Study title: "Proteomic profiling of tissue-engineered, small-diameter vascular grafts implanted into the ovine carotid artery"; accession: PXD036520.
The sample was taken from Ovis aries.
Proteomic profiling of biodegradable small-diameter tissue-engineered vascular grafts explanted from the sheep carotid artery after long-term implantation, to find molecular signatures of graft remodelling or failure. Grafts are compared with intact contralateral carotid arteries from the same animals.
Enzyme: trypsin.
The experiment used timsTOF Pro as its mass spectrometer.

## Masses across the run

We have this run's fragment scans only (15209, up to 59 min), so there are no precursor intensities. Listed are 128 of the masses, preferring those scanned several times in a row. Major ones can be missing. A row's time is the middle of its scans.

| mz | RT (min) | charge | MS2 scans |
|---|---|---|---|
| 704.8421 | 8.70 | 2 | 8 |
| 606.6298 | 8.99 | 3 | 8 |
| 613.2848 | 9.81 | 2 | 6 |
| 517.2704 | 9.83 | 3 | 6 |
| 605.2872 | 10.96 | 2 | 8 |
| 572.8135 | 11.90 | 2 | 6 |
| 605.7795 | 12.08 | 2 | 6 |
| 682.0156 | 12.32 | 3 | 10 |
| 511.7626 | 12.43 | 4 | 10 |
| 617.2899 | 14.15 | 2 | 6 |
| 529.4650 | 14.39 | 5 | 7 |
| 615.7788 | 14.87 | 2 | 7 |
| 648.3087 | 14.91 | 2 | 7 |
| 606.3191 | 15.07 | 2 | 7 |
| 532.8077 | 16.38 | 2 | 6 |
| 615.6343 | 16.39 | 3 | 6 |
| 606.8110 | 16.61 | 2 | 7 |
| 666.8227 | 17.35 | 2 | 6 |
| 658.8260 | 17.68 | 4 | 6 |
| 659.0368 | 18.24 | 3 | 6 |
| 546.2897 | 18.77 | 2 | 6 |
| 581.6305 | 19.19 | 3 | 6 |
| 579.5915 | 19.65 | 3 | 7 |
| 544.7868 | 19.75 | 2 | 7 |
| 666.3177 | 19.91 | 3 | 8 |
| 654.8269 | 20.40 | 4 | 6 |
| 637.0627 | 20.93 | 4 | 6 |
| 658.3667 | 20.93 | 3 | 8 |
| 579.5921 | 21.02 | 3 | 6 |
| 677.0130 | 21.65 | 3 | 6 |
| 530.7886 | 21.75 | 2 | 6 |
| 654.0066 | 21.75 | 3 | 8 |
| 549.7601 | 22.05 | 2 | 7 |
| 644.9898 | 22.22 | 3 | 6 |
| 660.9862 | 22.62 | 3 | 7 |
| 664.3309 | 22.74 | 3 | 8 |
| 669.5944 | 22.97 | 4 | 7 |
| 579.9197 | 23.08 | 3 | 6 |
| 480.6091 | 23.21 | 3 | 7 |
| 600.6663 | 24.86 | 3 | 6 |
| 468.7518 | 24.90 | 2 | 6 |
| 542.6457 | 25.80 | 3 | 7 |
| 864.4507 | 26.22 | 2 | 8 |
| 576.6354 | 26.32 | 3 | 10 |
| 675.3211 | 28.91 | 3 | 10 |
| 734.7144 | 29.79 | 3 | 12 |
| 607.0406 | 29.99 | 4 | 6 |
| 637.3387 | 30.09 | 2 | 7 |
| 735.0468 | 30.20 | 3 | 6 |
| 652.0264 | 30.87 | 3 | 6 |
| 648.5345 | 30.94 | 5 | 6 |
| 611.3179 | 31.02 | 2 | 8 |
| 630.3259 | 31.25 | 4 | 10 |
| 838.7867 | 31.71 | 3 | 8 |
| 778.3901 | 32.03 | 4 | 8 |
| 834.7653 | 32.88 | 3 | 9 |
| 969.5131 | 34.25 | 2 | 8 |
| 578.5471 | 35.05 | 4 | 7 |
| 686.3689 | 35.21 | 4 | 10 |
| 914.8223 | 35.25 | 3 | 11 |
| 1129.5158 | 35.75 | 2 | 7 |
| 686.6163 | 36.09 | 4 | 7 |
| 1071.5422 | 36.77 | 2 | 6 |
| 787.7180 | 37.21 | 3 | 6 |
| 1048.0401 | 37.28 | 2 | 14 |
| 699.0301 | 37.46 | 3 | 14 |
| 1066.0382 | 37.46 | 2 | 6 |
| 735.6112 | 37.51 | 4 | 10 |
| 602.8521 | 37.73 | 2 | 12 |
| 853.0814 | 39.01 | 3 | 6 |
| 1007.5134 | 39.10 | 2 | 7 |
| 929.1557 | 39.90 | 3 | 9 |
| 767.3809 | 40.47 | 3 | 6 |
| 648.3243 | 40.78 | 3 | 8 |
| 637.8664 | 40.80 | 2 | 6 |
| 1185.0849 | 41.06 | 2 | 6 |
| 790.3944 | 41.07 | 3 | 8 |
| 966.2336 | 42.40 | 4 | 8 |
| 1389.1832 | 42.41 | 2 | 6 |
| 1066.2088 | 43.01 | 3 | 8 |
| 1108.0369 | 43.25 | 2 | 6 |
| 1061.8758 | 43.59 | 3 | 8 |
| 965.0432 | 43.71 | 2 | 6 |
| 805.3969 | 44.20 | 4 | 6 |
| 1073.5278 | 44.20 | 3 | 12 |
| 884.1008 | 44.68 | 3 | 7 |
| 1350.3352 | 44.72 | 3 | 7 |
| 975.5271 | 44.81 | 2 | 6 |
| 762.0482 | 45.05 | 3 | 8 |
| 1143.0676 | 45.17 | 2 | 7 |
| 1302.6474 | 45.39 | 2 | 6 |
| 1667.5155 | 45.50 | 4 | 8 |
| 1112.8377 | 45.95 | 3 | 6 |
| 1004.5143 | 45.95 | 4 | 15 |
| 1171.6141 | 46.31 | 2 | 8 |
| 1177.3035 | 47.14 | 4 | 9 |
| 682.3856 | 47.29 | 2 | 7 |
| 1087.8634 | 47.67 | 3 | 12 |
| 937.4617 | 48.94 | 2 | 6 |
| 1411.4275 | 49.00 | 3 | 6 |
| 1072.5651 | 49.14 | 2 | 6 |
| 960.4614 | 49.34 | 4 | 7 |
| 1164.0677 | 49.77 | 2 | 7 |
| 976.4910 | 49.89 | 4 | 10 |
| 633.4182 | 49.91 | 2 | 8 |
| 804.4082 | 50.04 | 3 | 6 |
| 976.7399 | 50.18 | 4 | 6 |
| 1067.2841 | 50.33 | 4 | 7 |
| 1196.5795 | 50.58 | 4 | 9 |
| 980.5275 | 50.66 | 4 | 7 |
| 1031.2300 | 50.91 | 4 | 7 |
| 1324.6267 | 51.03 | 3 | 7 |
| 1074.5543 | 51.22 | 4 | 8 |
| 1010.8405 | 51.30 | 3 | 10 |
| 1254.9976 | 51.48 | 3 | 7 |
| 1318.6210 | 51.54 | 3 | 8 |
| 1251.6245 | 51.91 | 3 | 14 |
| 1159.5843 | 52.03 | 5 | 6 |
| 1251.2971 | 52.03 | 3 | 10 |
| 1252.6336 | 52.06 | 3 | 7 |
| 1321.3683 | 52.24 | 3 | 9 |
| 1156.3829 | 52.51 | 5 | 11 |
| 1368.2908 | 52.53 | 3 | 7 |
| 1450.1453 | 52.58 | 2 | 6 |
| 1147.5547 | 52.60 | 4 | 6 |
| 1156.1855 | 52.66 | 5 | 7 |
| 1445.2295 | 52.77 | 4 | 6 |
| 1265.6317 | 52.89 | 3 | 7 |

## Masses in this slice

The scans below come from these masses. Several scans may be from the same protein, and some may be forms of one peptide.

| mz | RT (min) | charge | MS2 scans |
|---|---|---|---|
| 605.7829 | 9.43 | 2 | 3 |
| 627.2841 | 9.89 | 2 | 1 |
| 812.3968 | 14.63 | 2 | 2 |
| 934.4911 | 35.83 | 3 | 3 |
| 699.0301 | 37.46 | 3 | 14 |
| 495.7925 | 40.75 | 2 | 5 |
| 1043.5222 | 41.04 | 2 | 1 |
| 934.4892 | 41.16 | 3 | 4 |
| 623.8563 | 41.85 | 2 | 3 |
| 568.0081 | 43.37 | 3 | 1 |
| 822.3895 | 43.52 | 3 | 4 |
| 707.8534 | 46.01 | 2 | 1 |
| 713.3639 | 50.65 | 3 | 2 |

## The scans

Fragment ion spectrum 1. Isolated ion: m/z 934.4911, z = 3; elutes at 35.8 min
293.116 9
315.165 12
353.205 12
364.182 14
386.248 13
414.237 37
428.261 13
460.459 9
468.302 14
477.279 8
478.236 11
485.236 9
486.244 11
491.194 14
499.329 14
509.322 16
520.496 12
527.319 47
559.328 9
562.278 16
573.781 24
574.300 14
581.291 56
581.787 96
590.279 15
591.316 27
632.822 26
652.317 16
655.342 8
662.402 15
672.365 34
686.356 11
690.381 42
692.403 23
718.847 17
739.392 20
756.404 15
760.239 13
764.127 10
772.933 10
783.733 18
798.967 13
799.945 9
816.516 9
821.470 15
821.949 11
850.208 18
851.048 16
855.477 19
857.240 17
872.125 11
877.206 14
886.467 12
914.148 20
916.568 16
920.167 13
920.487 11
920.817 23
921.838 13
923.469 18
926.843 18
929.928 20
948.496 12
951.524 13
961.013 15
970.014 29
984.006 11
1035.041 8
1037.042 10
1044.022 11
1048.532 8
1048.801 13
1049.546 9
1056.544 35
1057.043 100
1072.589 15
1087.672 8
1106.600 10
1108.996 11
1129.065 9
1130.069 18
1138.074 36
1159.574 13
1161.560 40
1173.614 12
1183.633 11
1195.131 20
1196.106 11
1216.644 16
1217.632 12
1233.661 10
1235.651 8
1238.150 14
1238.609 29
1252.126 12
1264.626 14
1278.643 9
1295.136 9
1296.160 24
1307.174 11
Interpretation: LVNSLYPDGSKPVK(carb)VPENPPSM(ox)VFK (very low, 20%) / LVNSLYPDGSK(carb)PVKVPENPPSM(ox)VFK (very low, 15%)
Matched peaks for the leading candidate: 315.165 internal NSL, 414.237 b4, 485.236 internal PDGSK, 527.319 b5, 672.365 b6-H2O, 690.381 b6, 1056.544 y19²⁺, 1129.065 y20-H2O²⁺, 1138.074 y20²⁺, 1161.560 y10, 1196.106 b22-H2O²⁺

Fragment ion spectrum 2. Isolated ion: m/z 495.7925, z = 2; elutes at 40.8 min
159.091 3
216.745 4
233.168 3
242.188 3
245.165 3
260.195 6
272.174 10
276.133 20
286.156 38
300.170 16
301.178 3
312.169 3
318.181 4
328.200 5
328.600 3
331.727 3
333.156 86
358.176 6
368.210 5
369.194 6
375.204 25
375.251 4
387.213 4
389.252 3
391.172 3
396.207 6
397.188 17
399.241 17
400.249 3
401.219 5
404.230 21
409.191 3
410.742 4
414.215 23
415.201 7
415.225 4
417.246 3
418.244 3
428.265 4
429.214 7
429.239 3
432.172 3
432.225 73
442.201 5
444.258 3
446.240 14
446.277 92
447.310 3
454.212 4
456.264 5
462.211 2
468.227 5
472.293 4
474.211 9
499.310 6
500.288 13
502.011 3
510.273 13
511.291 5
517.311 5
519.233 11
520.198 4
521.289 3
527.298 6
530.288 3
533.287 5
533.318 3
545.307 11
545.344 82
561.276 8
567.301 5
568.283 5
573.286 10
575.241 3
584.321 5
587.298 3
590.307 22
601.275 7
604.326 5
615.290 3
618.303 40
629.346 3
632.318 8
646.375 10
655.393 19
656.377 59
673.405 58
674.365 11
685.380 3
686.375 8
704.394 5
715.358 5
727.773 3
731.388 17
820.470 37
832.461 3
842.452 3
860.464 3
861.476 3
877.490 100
Interpretation: LGFQVWLK (very high, 99%)
Matched peaks: 159.091 immonium W, 242.188 y2-H2O, 260.195 y2, 276.133 internal FQ, 286.156 internal VW, 300.170 b3-H2O, 318.181 b3, 333.156 internal GFQ, 375.204 internal FQV, 399.241 internal VWL, 410.742 y6²⁺, 414.215 internal QVW, 418.244 a4, 428.265 y3-H2O, 429.214 b4-NH3, 432.225 internal GFQV, 446.240 b4, 446.277 y3, 517.311 a5, 527.298 b5-H2O, 545.307 b5, 545.344 y4, 656.377 y5-NH3, 673.405 y5, 731.388 b6, 820.470 y6, 860.464 y7-NH3, 877.490 y7

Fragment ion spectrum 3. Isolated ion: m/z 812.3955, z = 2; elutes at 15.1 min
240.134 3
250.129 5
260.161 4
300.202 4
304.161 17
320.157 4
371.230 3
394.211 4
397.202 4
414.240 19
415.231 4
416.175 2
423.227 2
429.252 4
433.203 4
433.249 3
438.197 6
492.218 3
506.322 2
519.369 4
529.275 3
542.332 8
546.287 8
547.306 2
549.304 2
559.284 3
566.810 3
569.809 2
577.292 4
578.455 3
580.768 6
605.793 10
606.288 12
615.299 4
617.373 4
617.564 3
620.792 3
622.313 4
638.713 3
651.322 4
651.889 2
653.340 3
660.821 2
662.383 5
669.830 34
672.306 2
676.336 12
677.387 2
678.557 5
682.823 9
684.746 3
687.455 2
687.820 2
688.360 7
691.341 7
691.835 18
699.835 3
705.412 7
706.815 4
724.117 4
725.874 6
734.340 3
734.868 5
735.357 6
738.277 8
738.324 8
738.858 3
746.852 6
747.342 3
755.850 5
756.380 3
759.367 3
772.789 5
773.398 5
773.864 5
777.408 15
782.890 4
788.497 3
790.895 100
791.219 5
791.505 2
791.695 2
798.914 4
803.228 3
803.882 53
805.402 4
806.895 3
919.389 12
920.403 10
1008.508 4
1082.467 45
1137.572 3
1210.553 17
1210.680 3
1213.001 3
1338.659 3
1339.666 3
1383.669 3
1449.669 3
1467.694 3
Interpretation: (carb)-IEKKYDEELEER (high, 85%)
Matched peaks: 304.161 y2, 397.202 b3-NH3, 414.240 b3, 416.175 y3-NH3, 433.203 y3, 542.332 b4, 546.287 y4, 549.304 internal EKKY, 605.793 y9²⁺, 660.821 b10²⁺, 669.830 y10²⁺, 688.360 b5-NH3, 734.340 y11²⁺, 803.882 precursor-NH3²⁺, 919.389 y7, 1082.467 y8, 1210.553 y9, 1338.659 y10, 1339.666 y10+i, 1449.669 b11, 1467.694 y11

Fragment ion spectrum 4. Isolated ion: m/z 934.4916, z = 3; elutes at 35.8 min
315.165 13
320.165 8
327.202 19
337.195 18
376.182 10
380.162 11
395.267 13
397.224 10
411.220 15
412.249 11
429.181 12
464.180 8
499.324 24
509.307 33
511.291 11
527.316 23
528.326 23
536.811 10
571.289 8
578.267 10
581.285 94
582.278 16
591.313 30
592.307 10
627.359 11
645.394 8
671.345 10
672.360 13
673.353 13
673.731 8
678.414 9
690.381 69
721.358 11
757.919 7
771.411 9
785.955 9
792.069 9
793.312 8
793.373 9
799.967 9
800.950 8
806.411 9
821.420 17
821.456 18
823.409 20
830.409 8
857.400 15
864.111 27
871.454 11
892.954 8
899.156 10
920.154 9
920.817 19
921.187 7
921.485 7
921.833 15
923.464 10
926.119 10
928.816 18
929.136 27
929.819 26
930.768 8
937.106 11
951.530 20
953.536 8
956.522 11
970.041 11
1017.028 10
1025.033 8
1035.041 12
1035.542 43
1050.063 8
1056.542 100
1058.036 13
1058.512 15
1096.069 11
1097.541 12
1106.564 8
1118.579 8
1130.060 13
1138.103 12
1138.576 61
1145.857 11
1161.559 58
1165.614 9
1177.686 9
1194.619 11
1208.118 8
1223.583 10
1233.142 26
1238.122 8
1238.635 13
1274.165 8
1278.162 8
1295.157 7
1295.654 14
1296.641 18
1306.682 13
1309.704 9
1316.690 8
Interpretation: LVNSLYPDGSKPVK(carb)VPENPPSM(ox)VFK (very low, 30%) / LVNSLYPDGSK(carb)PVKVPENPPSM(ox)VFK (very low, 5%)
Matched peaks for the leading candidate: 315.165 internal NSL, 327.202 b3, 411.220 y7²⁺, 429.181 internal PPSM(ox), 499.324 a5, 509.307 b5-H2O, 527.316 b5, 578.267 internal PSM(ox)VF, 581.285 y10²⁺, 672.360 b6-H2O, 673.353 b6-NH3, 690.381 b6, 771.411 b14²⁺, 821.420 y7, 928.816 precursor-NH3³⁺, 1056.542 y19²⁺, 1161.559 y10, 1194.619 y21²⁺, 1238.122 y22²⁺, 1295.157 y23²⁺, 1295.654 y23²⁺+i

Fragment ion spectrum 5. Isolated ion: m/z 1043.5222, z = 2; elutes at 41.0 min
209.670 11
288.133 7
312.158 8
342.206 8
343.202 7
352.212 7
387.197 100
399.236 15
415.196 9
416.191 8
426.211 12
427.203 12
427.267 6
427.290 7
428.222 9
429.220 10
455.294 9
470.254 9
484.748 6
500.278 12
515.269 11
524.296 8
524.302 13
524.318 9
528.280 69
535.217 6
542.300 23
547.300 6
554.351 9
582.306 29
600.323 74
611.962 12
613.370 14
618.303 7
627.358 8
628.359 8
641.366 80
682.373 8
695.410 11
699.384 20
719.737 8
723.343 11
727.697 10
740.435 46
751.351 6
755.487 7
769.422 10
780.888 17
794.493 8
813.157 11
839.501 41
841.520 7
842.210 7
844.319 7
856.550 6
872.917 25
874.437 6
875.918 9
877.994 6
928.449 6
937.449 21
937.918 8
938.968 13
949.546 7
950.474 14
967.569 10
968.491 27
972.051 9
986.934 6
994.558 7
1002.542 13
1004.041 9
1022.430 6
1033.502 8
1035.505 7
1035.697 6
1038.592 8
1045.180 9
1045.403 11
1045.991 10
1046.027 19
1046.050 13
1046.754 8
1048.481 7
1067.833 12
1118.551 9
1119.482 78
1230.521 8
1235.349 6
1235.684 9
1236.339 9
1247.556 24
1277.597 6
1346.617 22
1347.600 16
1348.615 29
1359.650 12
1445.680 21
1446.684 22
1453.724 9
Interpretation: LVEWIVVQC(triox)GPDVGRPDR (high, 90%)
Matched peaks: 312.158 internal PDV, 342.206 b3, 387.197 y3, 399.236 internal WIV, 415.196 internal VEW, 426.211 internal GRPD, 428.222 internal DVGR, 484.748 y9²⁺, 528.280 b4, 582.306 y5-H2O, 600.323 y5, 613.370 a5, 641.366 b5, 682.373 y6-NH3, 699.384 y6, 723.343 y13²⁺, 740.435 b6, 839.501 b7, 872.917 y15²⁺, 928.449 y16-H2O²⁺, 937.449 y16²⁺, 949.546 b8-H2O, 950.474 y9-H2O, 967.569 b8, 968.491 y9, 1118.551 b9, 1119.482 y10, 1230.521 y11-NH3, 1247.556 y11, 1346.617 y12, 1445.680 y13, 1446.684 y13+i

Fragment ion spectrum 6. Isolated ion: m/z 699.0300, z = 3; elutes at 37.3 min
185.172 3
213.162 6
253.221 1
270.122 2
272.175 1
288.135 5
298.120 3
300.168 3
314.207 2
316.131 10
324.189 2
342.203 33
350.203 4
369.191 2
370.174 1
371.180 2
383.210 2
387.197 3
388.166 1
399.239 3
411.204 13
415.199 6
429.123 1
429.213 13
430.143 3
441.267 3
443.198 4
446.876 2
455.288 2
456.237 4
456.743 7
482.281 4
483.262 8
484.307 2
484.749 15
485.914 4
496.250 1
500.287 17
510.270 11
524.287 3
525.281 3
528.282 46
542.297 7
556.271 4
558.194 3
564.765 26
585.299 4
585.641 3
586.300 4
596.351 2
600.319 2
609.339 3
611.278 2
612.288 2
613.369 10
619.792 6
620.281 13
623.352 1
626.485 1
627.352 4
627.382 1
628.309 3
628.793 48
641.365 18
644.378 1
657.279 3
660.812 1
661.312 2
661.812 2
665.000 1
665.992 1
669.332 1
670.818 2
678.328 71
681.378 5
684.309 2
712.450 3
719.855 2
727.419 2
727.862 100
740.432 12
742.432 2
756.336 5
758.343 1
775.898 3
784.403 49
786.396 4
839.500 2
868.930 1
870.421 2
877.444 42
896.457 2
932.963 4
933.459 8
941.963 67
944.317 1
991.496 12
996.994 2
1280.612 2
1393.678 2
Against scan 5, this peptide measures about 9.04 Da heavier. The peaks in common include that scan's b3, b4, b5, b6, b7, y3, y5 and y9²⁺. Moved by the same mass, divided by the ion's charge: that scan's y13²⁺ to 727.862, y15²⁺ to 877.444, y16²⁺ to 941.963.
Interpretation: LVEWIVVQC(cam)GPDVGRPDR (very high, 99%)
Matched peaks: 213.162 b2, 288.135 internal EW-CO, 298.120 internal EW-H2O, 314.207 a3, 316.131 internal EW, 324.189 b3-H2O, 342.203 b3, 350.203 y6²⁺, 369.191 y3-H2O, 370.174 y3-NH3, 387.197 y3, 388.166 internal VQC(cam), 399.239 internal WIV, 411.204 internal EWI-H2O, 415.199 internal VEW, 429.213 internal EWI, 456.237 y8²⁺, 484.749 y9²⁺, 500.287 a4, 510.270 b4-H2O, 525.281 internal PDVGR, 528.282 b4, 564.765 y10²⁺, 585.299 y15³⁺, 600.319 y5, 613.369 a5, 619.792 y11-H2O²⁺, 620.281 y11-NH3²⁺, 623.352 b5-H2O, 628.309 y16³⁺, 628.793 y11²⁺, 641.365 b5, 678.328 y12²⁺, 681.378 y6-H2O, 727.862 y13²⁺, 740.432 b6, 775.898 y14-NH3²⁺, 784.403 y14²⁺, 839.500 b7, 868.930 y15-NH3²⁺, 877.444 y15²⁺, 932.963 y16-H2O²⁺, 933.459 y16-NH3²⁺, 941.963 y16²⁺, 991.496 y17²⁺

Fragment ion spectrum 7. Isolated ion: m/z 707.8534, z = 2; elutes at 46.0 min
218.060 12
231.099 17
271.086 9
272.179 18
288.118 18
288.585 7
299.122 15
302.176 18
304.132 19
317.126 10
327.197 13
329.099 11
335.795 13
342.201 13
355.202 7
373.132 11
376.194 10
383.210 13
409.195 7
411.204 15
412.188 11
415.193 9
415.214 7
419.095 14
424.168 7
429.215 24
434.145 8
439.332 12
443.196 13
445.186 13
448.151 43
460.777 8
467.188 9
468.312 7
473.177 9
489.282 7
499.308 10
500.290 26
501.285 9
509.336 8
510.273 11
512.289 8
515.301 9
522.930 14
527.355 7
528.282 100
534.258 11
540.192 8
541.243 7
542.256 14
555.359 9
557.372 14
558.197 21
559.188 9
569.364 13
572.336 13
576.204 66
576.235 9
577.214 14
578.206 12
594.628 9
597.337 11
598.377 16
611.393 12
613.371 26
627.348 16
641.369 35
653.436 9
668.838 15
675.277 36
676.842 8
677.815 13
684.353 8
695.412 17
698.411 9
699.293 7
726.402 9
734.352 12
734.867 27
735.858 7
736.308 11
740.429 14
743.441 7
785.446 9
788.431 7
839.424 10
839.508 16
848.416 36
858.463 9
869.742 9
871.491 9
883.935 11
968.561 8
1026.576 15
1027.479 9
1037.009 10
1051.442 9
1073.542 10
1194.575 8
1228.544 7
Compared with scan 6, the neutral mass is about 680.38 Da lighter. Shared peaks include scan 6's b3, b4, b5, b6 and b7.
Interpretation: LVEWIVVQC(cam)GPD (very high, 99%)
Matched peaks: 231.099 y2, 288.118 y3, 342.201 b3, 411.204 internal EWI-H2O, 429.215 internal EWI, 445.186 internal VQC(cam)G, 448.151 y4, 500.290 a4, 510.273 b4-H2O, 528.282 b4, 558.197 y5-H2O, 559.188 y5-NH3, 576.204 y5, 613.371 a5, 641.369 b5, 675.277 y6, 740.429 b6, 839.508 b7

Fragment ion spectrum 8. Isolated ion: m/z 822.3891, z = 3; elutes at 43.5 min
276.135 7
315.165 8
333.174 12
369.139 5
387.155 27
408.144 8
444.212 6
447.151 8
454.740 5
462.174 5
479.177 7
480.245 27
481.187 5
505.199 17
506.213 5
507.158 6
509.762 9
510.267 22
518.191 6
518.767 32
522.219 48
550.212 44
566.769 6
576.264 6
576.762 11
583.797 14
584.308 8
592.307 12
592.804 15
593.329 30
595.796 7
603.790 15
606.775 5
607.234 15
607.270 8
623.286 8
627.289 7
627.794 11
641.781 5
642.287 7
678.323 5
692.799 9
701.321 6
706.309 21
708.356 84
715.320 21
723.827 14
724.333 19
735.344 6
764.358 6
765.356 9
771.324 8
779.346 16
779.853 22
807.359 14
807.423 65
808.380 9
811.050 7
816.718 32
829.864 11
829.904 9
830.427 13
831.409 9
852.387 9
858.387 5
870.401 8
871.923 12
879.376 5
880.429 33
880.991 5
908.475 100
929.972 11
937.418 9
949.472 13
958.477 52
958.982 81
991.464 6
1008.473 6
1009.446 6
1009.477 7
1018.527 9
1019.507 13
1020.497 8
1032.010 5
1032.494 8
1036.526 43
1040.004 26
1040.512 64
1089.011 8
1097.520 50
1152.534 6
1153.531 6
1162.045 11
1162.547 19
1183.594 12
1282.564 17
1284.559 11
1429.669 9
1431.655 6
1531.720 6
Interpretation: AAEDYGVTKTDMFQTVDLFEGK (very high, 99%)
Matched peaks: 276.135 internal FQ, 315.165 y3-H2O, 333.174 y3, 369.139 b4-H2O, 387.155 b4, 444.212 internal QTVD, 454.740 y8²⁺, 479.177 internal AEDY, 480.245 y4, 509.762 y9-H2O²⁺, 518.767 y9²⁺, 522.219 a5, 550.212 b5, 576.264 b11²⁺, 583.797 y10-NH3²⁺, 592.307 y10²⁺, 592.804 y10²⁺+i, 593.329 y5, 607.234 b6, 641.781 b12²⁺, 642.287 b12²⁺+i, 706.309 b7, 708.356 y6, 715.320 b13²⁺, 779.346 b14²⁺, 779.853 b14²⁺+i, 807.359 b8, 807.423 y7, 816.718 precursor-NH3³⁺, 829.864 b15²⁺, 829.904 y14²⁺, 870.401 b16-H2O²⁺, 871.923 y15-NH3²⁺, 880.429 y15²⁺, 908.475 y8, 929.972 y16²⁺, 949.472 y17-H2O²⁺, 958.477 y17²⁺, 958.982 y17²⁺+i, 1018.527 y9-H2O, 1019.507 y9-NH3, 1036.526 y9, 1040.004 y18²⁺, 1089.011 y19-NH3²⁺, 1097.520 y19²⁺, 1153.531 y20-NH3²⁺, 1162.045 y20²⁺, 1162.547 y20²⁺+i, 1183.594 y10, 1282.564 b12, 1429.669 y12

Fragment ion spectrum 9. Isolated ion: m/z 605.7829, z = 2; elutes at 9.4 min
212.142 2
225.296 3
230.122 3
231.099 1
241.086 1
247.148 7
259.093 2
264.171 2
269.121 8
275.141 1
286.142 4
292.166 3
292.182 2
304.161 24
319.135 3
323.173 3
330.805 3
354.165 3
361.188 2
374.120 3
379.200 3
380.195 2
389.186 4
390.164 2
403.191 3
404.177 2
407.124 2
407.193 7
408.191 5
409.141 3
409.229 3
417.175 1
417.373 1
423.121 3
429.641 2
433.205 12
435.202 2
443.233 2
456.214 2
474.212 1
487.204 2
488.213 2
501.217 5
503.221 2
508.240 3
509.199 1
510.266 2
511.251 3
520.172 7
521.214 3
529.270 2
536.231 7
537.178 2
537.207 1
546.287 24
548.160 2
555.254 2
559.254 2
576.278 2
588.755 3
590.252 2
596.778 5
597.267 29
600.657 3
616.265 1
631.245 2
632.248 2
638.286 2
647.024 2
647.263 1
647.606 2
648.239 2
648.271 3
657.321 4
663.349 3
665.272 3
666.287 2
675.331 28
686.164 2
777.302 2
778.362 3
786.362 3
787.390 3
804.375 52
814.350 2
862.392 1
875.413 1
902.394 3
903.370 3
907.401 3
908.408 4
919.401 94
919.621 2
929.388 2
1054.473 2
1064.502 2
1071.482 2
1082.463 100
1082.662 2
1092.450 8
Compared with scan 3, this peptide measures about 413.23 Da lighter. Recurring here: scan 3's y2, y3, y4, y7 and y8.
Interpretation: KYDEELEER (very high, 99%)
Matched peaks: 231.099 internal EE-CO, 259.093 internal EE, 264.171 a2, 275.141 b2-NH3, 292.166 b2, 304.161 y2, 374.120 internal DEE, 379.200 a3, 389.186 b3-H2O, 390.164 b3-NH3, 407.193 b3, 433.205 y3, 487.204 internal DEEL, 501.217 internal EELE, 508.240 a4, 536.231 b4, 546.287 y4, 596.778 precursor-H2O²⁺, 597.267 precursor-NH3²⁺, 647.263 b5-H2O, 657.321 y5-H2O, 665.272 b5, 675.331 y5, 778.362 b6, 786.362 y6-H2O, 804.375 y6, 907.401 b7, 908.408 b7+i, 919.401 y7, 1082.463 y8

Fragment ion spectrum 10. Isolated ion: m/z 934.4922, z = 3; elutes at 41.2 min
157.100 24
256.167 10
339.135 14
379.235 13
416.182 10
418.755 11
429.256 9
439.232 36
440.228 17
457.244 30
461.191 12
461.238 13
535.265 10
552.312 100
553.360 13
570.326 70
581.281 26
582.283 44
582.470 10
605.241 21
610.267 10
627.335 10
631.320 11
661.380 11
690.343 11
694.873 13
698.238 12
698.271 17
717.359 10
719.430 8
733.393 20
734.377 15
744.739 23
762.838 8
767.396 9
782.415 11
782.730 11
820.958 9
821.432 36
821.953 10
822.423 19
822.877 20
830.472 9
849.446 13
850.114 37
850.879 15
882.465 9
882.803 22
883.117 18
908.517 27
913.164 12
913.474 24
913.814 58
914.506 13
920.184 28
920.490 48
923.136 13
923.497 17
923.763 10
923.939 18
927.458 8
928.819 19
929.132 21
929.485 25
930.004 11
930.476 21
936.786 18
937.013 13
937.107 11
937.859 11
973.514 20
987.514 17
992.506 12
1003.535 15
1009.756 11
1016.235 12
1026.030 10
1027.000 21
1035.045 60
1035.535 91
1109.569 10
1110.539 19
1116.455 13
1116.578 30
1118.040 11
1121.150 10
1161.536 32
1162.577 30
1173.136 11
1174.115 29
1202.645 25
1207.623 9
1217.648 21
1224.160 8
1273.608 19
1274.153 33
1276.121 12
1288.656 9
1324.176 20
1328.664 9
Interpretation: (carb)-LVNSLYPDGSKPVKVPENPPSM(ox)VFK (very low, 35%)
Matched peaks: 157.100 b1, 256.167 b2, 439.232 b4-H2O, 457.244 b4, 552.312 b5-H2O, 570.326 b5, 581.281 y10²⁺, 694.873 y12²⁺, 733.393 b6, 820.958 b15²⁺, 821.432 y7, 849.446 y23³⁺, 882.465 y24³⁺, 882.803 y24³⁺+i, 913.164 precursor-CH4SO³⁺, 920.490 y17-NH3²⁺, 927.458 b8-H2O, 928.819 precursor-NH3³⁺, 1026.030 y19-H2O²⁺, 1035.045 y19²⁺, 1116.578 y20²⁺, 1207.623 y22-H2O²⁺

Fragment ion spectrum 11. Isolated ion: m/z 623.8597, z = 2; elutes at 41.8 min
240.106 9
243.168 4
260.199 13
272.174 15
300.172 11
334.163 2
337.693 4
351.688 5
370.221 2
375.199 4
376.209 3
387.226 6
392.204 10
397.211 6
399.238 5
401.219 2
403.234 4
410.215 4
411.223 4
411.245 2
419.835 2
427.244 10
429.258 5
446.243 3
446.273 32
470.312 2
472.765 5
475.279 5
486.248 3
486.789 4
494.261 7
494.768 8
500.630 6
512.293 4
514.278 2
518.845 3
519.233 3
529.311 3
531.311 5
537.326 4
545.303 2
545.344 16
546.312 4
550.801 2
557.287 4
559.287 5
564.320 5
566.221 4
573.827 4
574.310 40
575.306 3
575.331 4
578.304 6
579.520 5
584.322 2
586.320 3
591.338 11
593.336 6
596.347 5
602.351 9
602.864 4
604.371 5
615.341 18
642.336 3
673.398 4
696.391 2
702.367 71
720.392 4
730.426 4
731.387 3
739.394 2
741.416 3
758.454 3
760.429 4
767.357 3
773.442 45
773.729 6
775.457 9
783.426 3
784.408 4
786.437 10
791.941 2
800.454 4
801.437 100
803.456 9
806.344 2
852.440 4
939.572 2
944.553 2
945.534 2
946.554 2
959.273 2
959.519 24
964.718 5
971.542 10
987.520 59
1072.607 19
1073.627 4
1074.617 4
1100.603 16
Against scan 2, the neutral mass is about 256.13 Da heavier. Recurring here: scan 2's y2, y3, y4 and y5. Shifted by that mass: scan 2's b3 to 574.310 (b5 here), b4 to 702.367 (b6 here), b5 to 801.437 (b7 here), b6 to 987.520 (b8 here).
Interpretation: (carb)-GRLGFQVWLK (moderate, 80%)
Matched peaks: 240.106 b2-NH3, 243.168 y2-NH3, 260.199 y2, 272.174 internal WL-CO, 300.172 internal WL, 351.688 b6²⁺, 370.221 b3, 399.238 internal VWL, 401.219 b7²⁺, 410.215 b4-NH3, 427.244 b4, 429.258 y3-NH3, 446.243 internal LGFQ, 446.273 y3, 494.261 b8²⁺, 545.344 y4, 546.312 a5, 550.801 b9²⁺, 557.287 b5-NH3, 574.310 b5, 615.341 precursor-NH3²⁺, 673.398 y5, 702.367 b6, 773.442 a7, 783.426 b7-H2O, 784.408 b7-NH3, 801.437 b7, 803.456 y6-NH3, 959.519 a8, 987.520 b8, 1072.607 a9, 1100.603 b9

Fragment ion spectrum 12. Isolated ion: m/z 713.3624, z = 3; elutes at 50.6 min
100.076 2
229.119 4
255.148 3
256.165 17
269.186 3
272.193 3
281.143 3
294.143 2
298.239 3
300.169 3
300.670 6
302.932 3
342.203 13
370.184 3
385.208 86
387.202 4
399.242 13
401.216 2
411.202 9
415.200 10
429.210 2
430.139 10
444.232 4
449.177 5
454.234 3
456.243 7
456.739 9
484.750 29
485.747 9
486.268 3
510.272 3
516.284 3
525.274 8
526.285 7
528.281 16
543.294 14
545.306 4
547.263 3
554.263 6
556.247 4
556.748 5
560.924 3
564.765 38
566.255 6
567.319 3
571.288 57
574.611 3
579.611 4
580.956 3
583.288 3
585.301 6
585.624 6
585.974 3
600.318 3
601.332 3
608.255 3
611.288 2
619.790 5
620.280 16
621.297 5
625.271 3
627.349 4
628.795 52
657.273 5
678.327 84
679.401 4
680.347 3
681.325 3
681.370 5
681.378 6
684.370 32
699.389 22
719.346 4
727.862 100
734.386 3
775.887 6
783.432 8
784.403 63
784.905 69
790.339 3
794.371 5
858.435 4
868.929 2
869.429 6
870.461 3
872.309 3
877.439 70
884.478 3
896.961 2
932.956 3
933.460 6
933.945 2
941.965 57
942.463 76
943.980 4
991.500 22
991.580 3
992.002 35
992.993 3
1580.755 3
Against scan 6, the neutral mass is about 43.00 Da heavier. Recurring here: that scan's y11²⁺, y12²⁺, y13²⁺, y14²⁺, y15²⁺, y15³⁺, y16²⁺ and y17²⁺. Moved by the same mass: scan 6's b2 to 256.165, b3 to 385.208, b4 to 571.288, b5 to 684.370, b6 to 783.432.
Interpretation: (carb)-LVEWIVVQC(cam)GPDVGRPDR (high, 90%)
Matched peaks: 229.119 internal VE, 256.165 b2, 300.169 internal WI, 385.208 b3, 387.202 y3, 399.242 internal WIV, 411.202 internal EWI-H2O, 415.200 internal VEW, 429.210 internal EWI, 430.139 internal C(cam)GPD, 484.750 y9²⁺, 525.274 internal PDVGR, 528.281 internal VEWI, 543.294 y4, 556.247 y10-NH3²⁺, 556.748 y10-NH3²⁺+i, 564.765 y10²⁺, 571.288 b4, 585.301 y15³⁺, 600.318 y5, 619.790 y11-H2O²⁺, 620.280 y11-NH3²⁺, 628.795 y11²⁺, 678.327 y12²⁺, 681.378 y6-H2O, 684.370 b5, 699.389 y6, 719.346 y13-NH3²⁺, 727.862 y13²⁺, 775.887 y14-NH3²⁺, 783.432 b6, 784.403 y14²⁺, 784.905 y14²⁺+i, 868.929 y15-NH3²⁺, 877.439 y15²⁺, 932.956 y16-H2O²⁺, 933.460 y16-NH3²⁺, 941.965 y16²⁺, 942.463 y16²⁺+i, 991.500 y17²⁺, 992.002 y17²⁺+i

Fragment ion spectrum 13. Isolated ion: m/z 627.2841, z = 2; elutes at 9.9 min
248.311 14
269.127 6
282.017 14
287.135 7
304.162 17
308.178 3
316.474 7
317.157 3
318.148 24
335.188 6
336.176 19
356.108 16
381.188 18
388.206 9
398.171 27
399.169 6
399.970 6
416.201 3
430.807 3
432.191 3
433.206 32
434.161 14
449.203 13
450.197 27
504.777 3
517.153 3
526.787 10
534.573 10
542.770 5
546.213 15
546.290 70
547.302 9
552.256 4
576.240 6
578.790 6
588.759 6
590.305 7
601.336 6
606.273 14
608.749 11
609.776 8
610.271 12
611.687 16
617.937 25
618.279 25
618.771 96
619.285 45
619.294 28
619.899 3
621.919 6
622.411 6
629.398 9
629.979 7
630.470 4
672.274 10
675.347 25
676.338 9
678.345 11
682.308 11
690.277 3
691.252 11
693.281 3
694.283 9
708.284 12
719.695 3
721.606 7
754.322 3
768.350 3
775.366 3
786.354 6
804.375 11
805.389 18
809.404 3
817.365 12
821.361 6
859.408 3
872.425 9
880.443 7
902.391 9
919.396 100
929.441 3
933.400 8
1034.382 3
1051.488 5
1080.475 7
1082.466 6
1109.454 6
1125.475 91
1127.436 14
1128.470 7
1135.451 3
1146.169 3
Interpretation: K(carb)YDEELEER (low, 45%) / (carb)-KYDEELEER (very low, 15%)
Matched peaks for the leading candidate: 287.135 y2-NH3, 304.162 y2, 318.148 b2-NH3, 432.191 b3-H2O, 433.206 y3, 450.197 b3, 546.290 y4, 618.279 precursor-H2O²⁺, 618.771 precursor-NH3²⁺, 690.277 b5-H2O, 691.252 b5-NH3, 708.284 b5, 804.375 y6, 821.361 b6, 919.396 y7, 1082.466 y8

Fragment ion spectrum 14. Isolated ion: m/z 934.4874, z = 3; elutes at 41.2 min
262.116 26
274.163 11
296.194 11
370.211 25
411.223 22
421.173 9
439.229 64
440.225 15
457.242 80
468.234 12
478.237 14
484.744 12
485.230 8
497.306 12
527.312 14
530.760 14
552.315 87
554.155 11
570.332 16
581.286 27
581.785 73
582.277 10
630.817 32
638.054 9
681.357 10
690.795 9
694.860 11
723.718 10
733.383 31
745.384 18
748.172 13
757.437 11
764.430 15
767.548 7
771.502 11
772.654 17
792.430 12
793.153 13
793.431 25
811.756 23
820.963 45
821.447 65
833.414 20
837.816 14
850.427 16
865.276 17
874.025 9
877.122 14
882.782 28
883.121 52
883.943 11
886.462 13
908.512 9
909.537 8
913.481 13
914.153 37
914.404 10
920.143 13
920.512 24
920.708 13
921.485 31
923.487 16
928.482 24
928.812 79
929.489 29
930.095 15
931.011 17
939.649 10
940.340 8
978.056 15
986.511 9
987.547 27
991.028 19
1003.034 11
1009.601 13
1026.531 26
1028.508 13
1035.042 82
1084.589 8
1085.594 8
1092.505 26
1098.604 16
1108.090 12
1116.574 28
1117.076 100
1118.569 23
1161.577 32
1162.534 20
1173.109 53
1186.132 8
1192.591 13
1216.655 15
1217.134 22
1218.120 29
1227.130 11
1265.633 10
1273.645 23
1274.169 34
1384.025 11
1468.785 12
Interpretation: (carb)-LVNSLYPDGSKPVKVPENPPSM(ox)VFK (very low, 35%)
Matched peaks: 370.211 b3, 411.223 y7²⁺, 439.229 b4-H2O, 457.242 b4, 468.234 y8²⁺, 552.315 b5-H2O, 570.332 b5, 581.286 y10²⁺, 630.817 y11²⁺, 694.860 y12²⁺, 733.383 b6, 820.963 b15²⁺, 928.482 precursor-H2O³⁺, 928.812 precursor-NH3³⁺, 986.511 y18²⁺, 991.028 b18²⁺, 1026.531 y19-NH3²⁺, 1035.042 y19²⁺, 1116.574 y20²⁺, 1161.577 y10, 1173.109 y21²⁺, 1273.645 y23²⁺

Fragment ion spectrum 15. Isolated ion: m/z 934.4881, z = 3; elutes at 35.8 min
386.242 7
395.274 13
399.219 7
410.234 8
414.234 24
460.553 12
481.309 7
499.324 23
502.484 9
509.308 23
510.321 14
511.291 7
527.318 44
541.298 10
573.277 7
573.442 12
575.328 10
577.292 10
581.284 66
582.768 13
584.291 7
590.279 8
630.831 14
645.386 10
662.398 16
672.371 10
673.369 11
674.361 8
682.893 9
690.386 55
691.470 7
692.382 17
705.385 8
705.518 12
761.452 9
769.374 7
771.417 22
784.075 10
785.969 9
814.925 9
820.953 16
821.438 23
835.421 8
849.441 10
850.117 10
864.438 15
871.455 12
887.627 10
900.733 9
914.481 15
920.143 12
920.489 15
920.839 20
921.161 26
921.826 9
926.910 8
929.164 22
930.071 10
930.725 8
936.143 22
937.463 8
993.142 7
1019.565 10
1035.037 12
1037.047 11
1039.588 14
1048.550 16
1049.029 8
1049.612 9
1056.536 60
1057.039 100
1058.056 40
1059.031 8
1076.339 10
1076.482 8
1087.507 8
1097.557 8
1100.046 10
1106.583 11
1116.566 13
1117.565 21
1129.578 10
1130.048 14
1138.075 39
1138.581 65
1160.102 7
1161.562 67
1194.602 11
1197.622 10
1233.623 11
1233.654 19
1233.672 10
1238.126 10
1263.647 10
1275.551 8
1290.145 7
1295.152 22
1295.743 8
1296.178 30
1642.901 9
Interpretation: LVNSLYPDGSKPVK(carb)VPENPPSM(ox)VFK (very low, 30%)
Matched peaks: 386.242 a4, 414.234 b4, 499.324 a5, 509.308 b5-H2O, 527.318 b5, 581.284 y10²⁺, 672.371 b6-H2O, 690.386 b6, 771.417 b14²⁺, 820.953 b15²⁺, 1056.536 y19²⁺, 1057.039 y19²⁺+i, 1097.557 y10-CH4SO, 1129.578 y20-NH3²⁺, 1138.075 y20²⁺, 1138.581 y20²⁺+i, 1161.562 y10, 1194.602 y21²⁺, 1238.126 y22²⁺, 1295.152 y23²⁺

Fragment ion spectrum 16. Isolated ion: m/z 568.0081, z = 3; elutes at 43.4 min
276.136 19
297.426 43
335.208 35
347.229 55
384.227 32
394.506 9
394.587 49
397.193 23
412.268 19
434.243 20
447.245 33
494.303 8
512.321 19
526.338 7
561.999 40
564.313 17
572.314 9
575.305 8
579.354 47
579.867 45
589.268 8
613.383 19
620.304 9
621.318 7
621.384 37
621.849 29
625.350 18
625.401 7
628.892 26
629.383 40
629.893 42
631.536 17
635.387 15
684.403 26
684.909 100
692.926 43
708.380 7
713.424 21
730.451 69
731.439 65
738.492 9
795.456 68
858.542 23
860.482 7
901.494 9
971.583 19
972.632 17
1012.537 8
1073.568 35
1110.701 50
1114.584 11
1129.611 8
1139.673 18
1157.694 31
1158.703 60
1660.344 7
Interpretation: LGFQVWLKNGVILSK (very high, 99%)
Matched peaks: 347.229 y3, 384.227 internal NGVI, 561.999 precursor-H2O³⁺, 572.314 b10²⁺, 579.354 y10²⁺, 621.849 b11²⁺, 628.892 y11²⁺, 684.403 y12-NH3²⁺, 692.926 y12²⁺, 713.424 y7-NH3, 730.451 y7, 858.542 y8, 1139.673 y10-H2O, 1157.694 y10

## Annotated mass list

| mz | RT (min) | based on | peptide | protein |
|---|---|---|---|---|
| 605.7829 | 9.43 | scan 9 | KYDEELEER | Transgelin (A0A6P3EA80) |
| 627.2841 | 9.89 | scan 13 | K(carb)YDEELEER (only a guess) | Transgelin (A0A6P3EA80), if the peptide is right |
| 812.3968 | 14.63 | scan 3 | (carb)-IEKKYDEELEER | Transgelin (A0A6P3EA80) |
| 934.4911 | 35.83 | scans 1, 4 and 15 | LVNSLYPDGSKPVK(carb)VPENPPSM(ox)VFK (only a guess) | Transgelin (A0A6P3EA80), if the peptide is right |
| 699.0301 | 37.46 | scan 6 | LVEWIVVQC(cam)GPDVGRPDR | Transgelin (A0A6P3EA80) |
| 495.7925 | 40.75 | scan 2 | LGFQVWLK | Transgelin (A0A6P3EA80) |
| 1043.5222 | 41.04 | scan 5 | LVEWIVVQC(triox)GPDVGRPDR | Transgelin (A0A6P3EA80) |
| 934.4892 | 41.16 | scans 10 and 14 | (carb)-LVNSLYPDGSKPVKVPENPPSM(ox)VFK (only a guess) | Transgelin (A0A6P3EA80), if the peptide is right |
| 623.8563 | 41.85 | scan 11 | (carb)-GRLGFQVWLK (uncertain) | Transgelin (A0A6P3EA80), if the peptide is right |
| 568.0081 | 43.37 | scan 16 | LGFQVWLKNGVILSK | Transgelin (A0A6P3EA80) |
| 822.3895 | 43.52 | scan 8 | AAEDYGVTKTDMFQTVDLFEGK | Transgelin (A0A6P3EA80) |
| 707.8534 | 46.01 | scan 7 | LVEWIVVQC(cam)GPD | Transgelin (A0A6P3EA80) |
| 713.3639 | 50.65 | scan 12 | (carb)-LVEWIVVQC(cam)GPDVGRPDR | Transgelin (A0A6P3EA80) |

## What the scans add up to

- Scans 2, 3, 5, 6, 7, 8, 9, 12 and 16: 7 peptides of Transgelin (JEQ12_005955, A0A6P3EA80). These scans cover residues 18-47, 50-64 and 100-121 of its 201 residues. Scans 1, 4, 10, 11, 13, 14 and 15 may belong here too.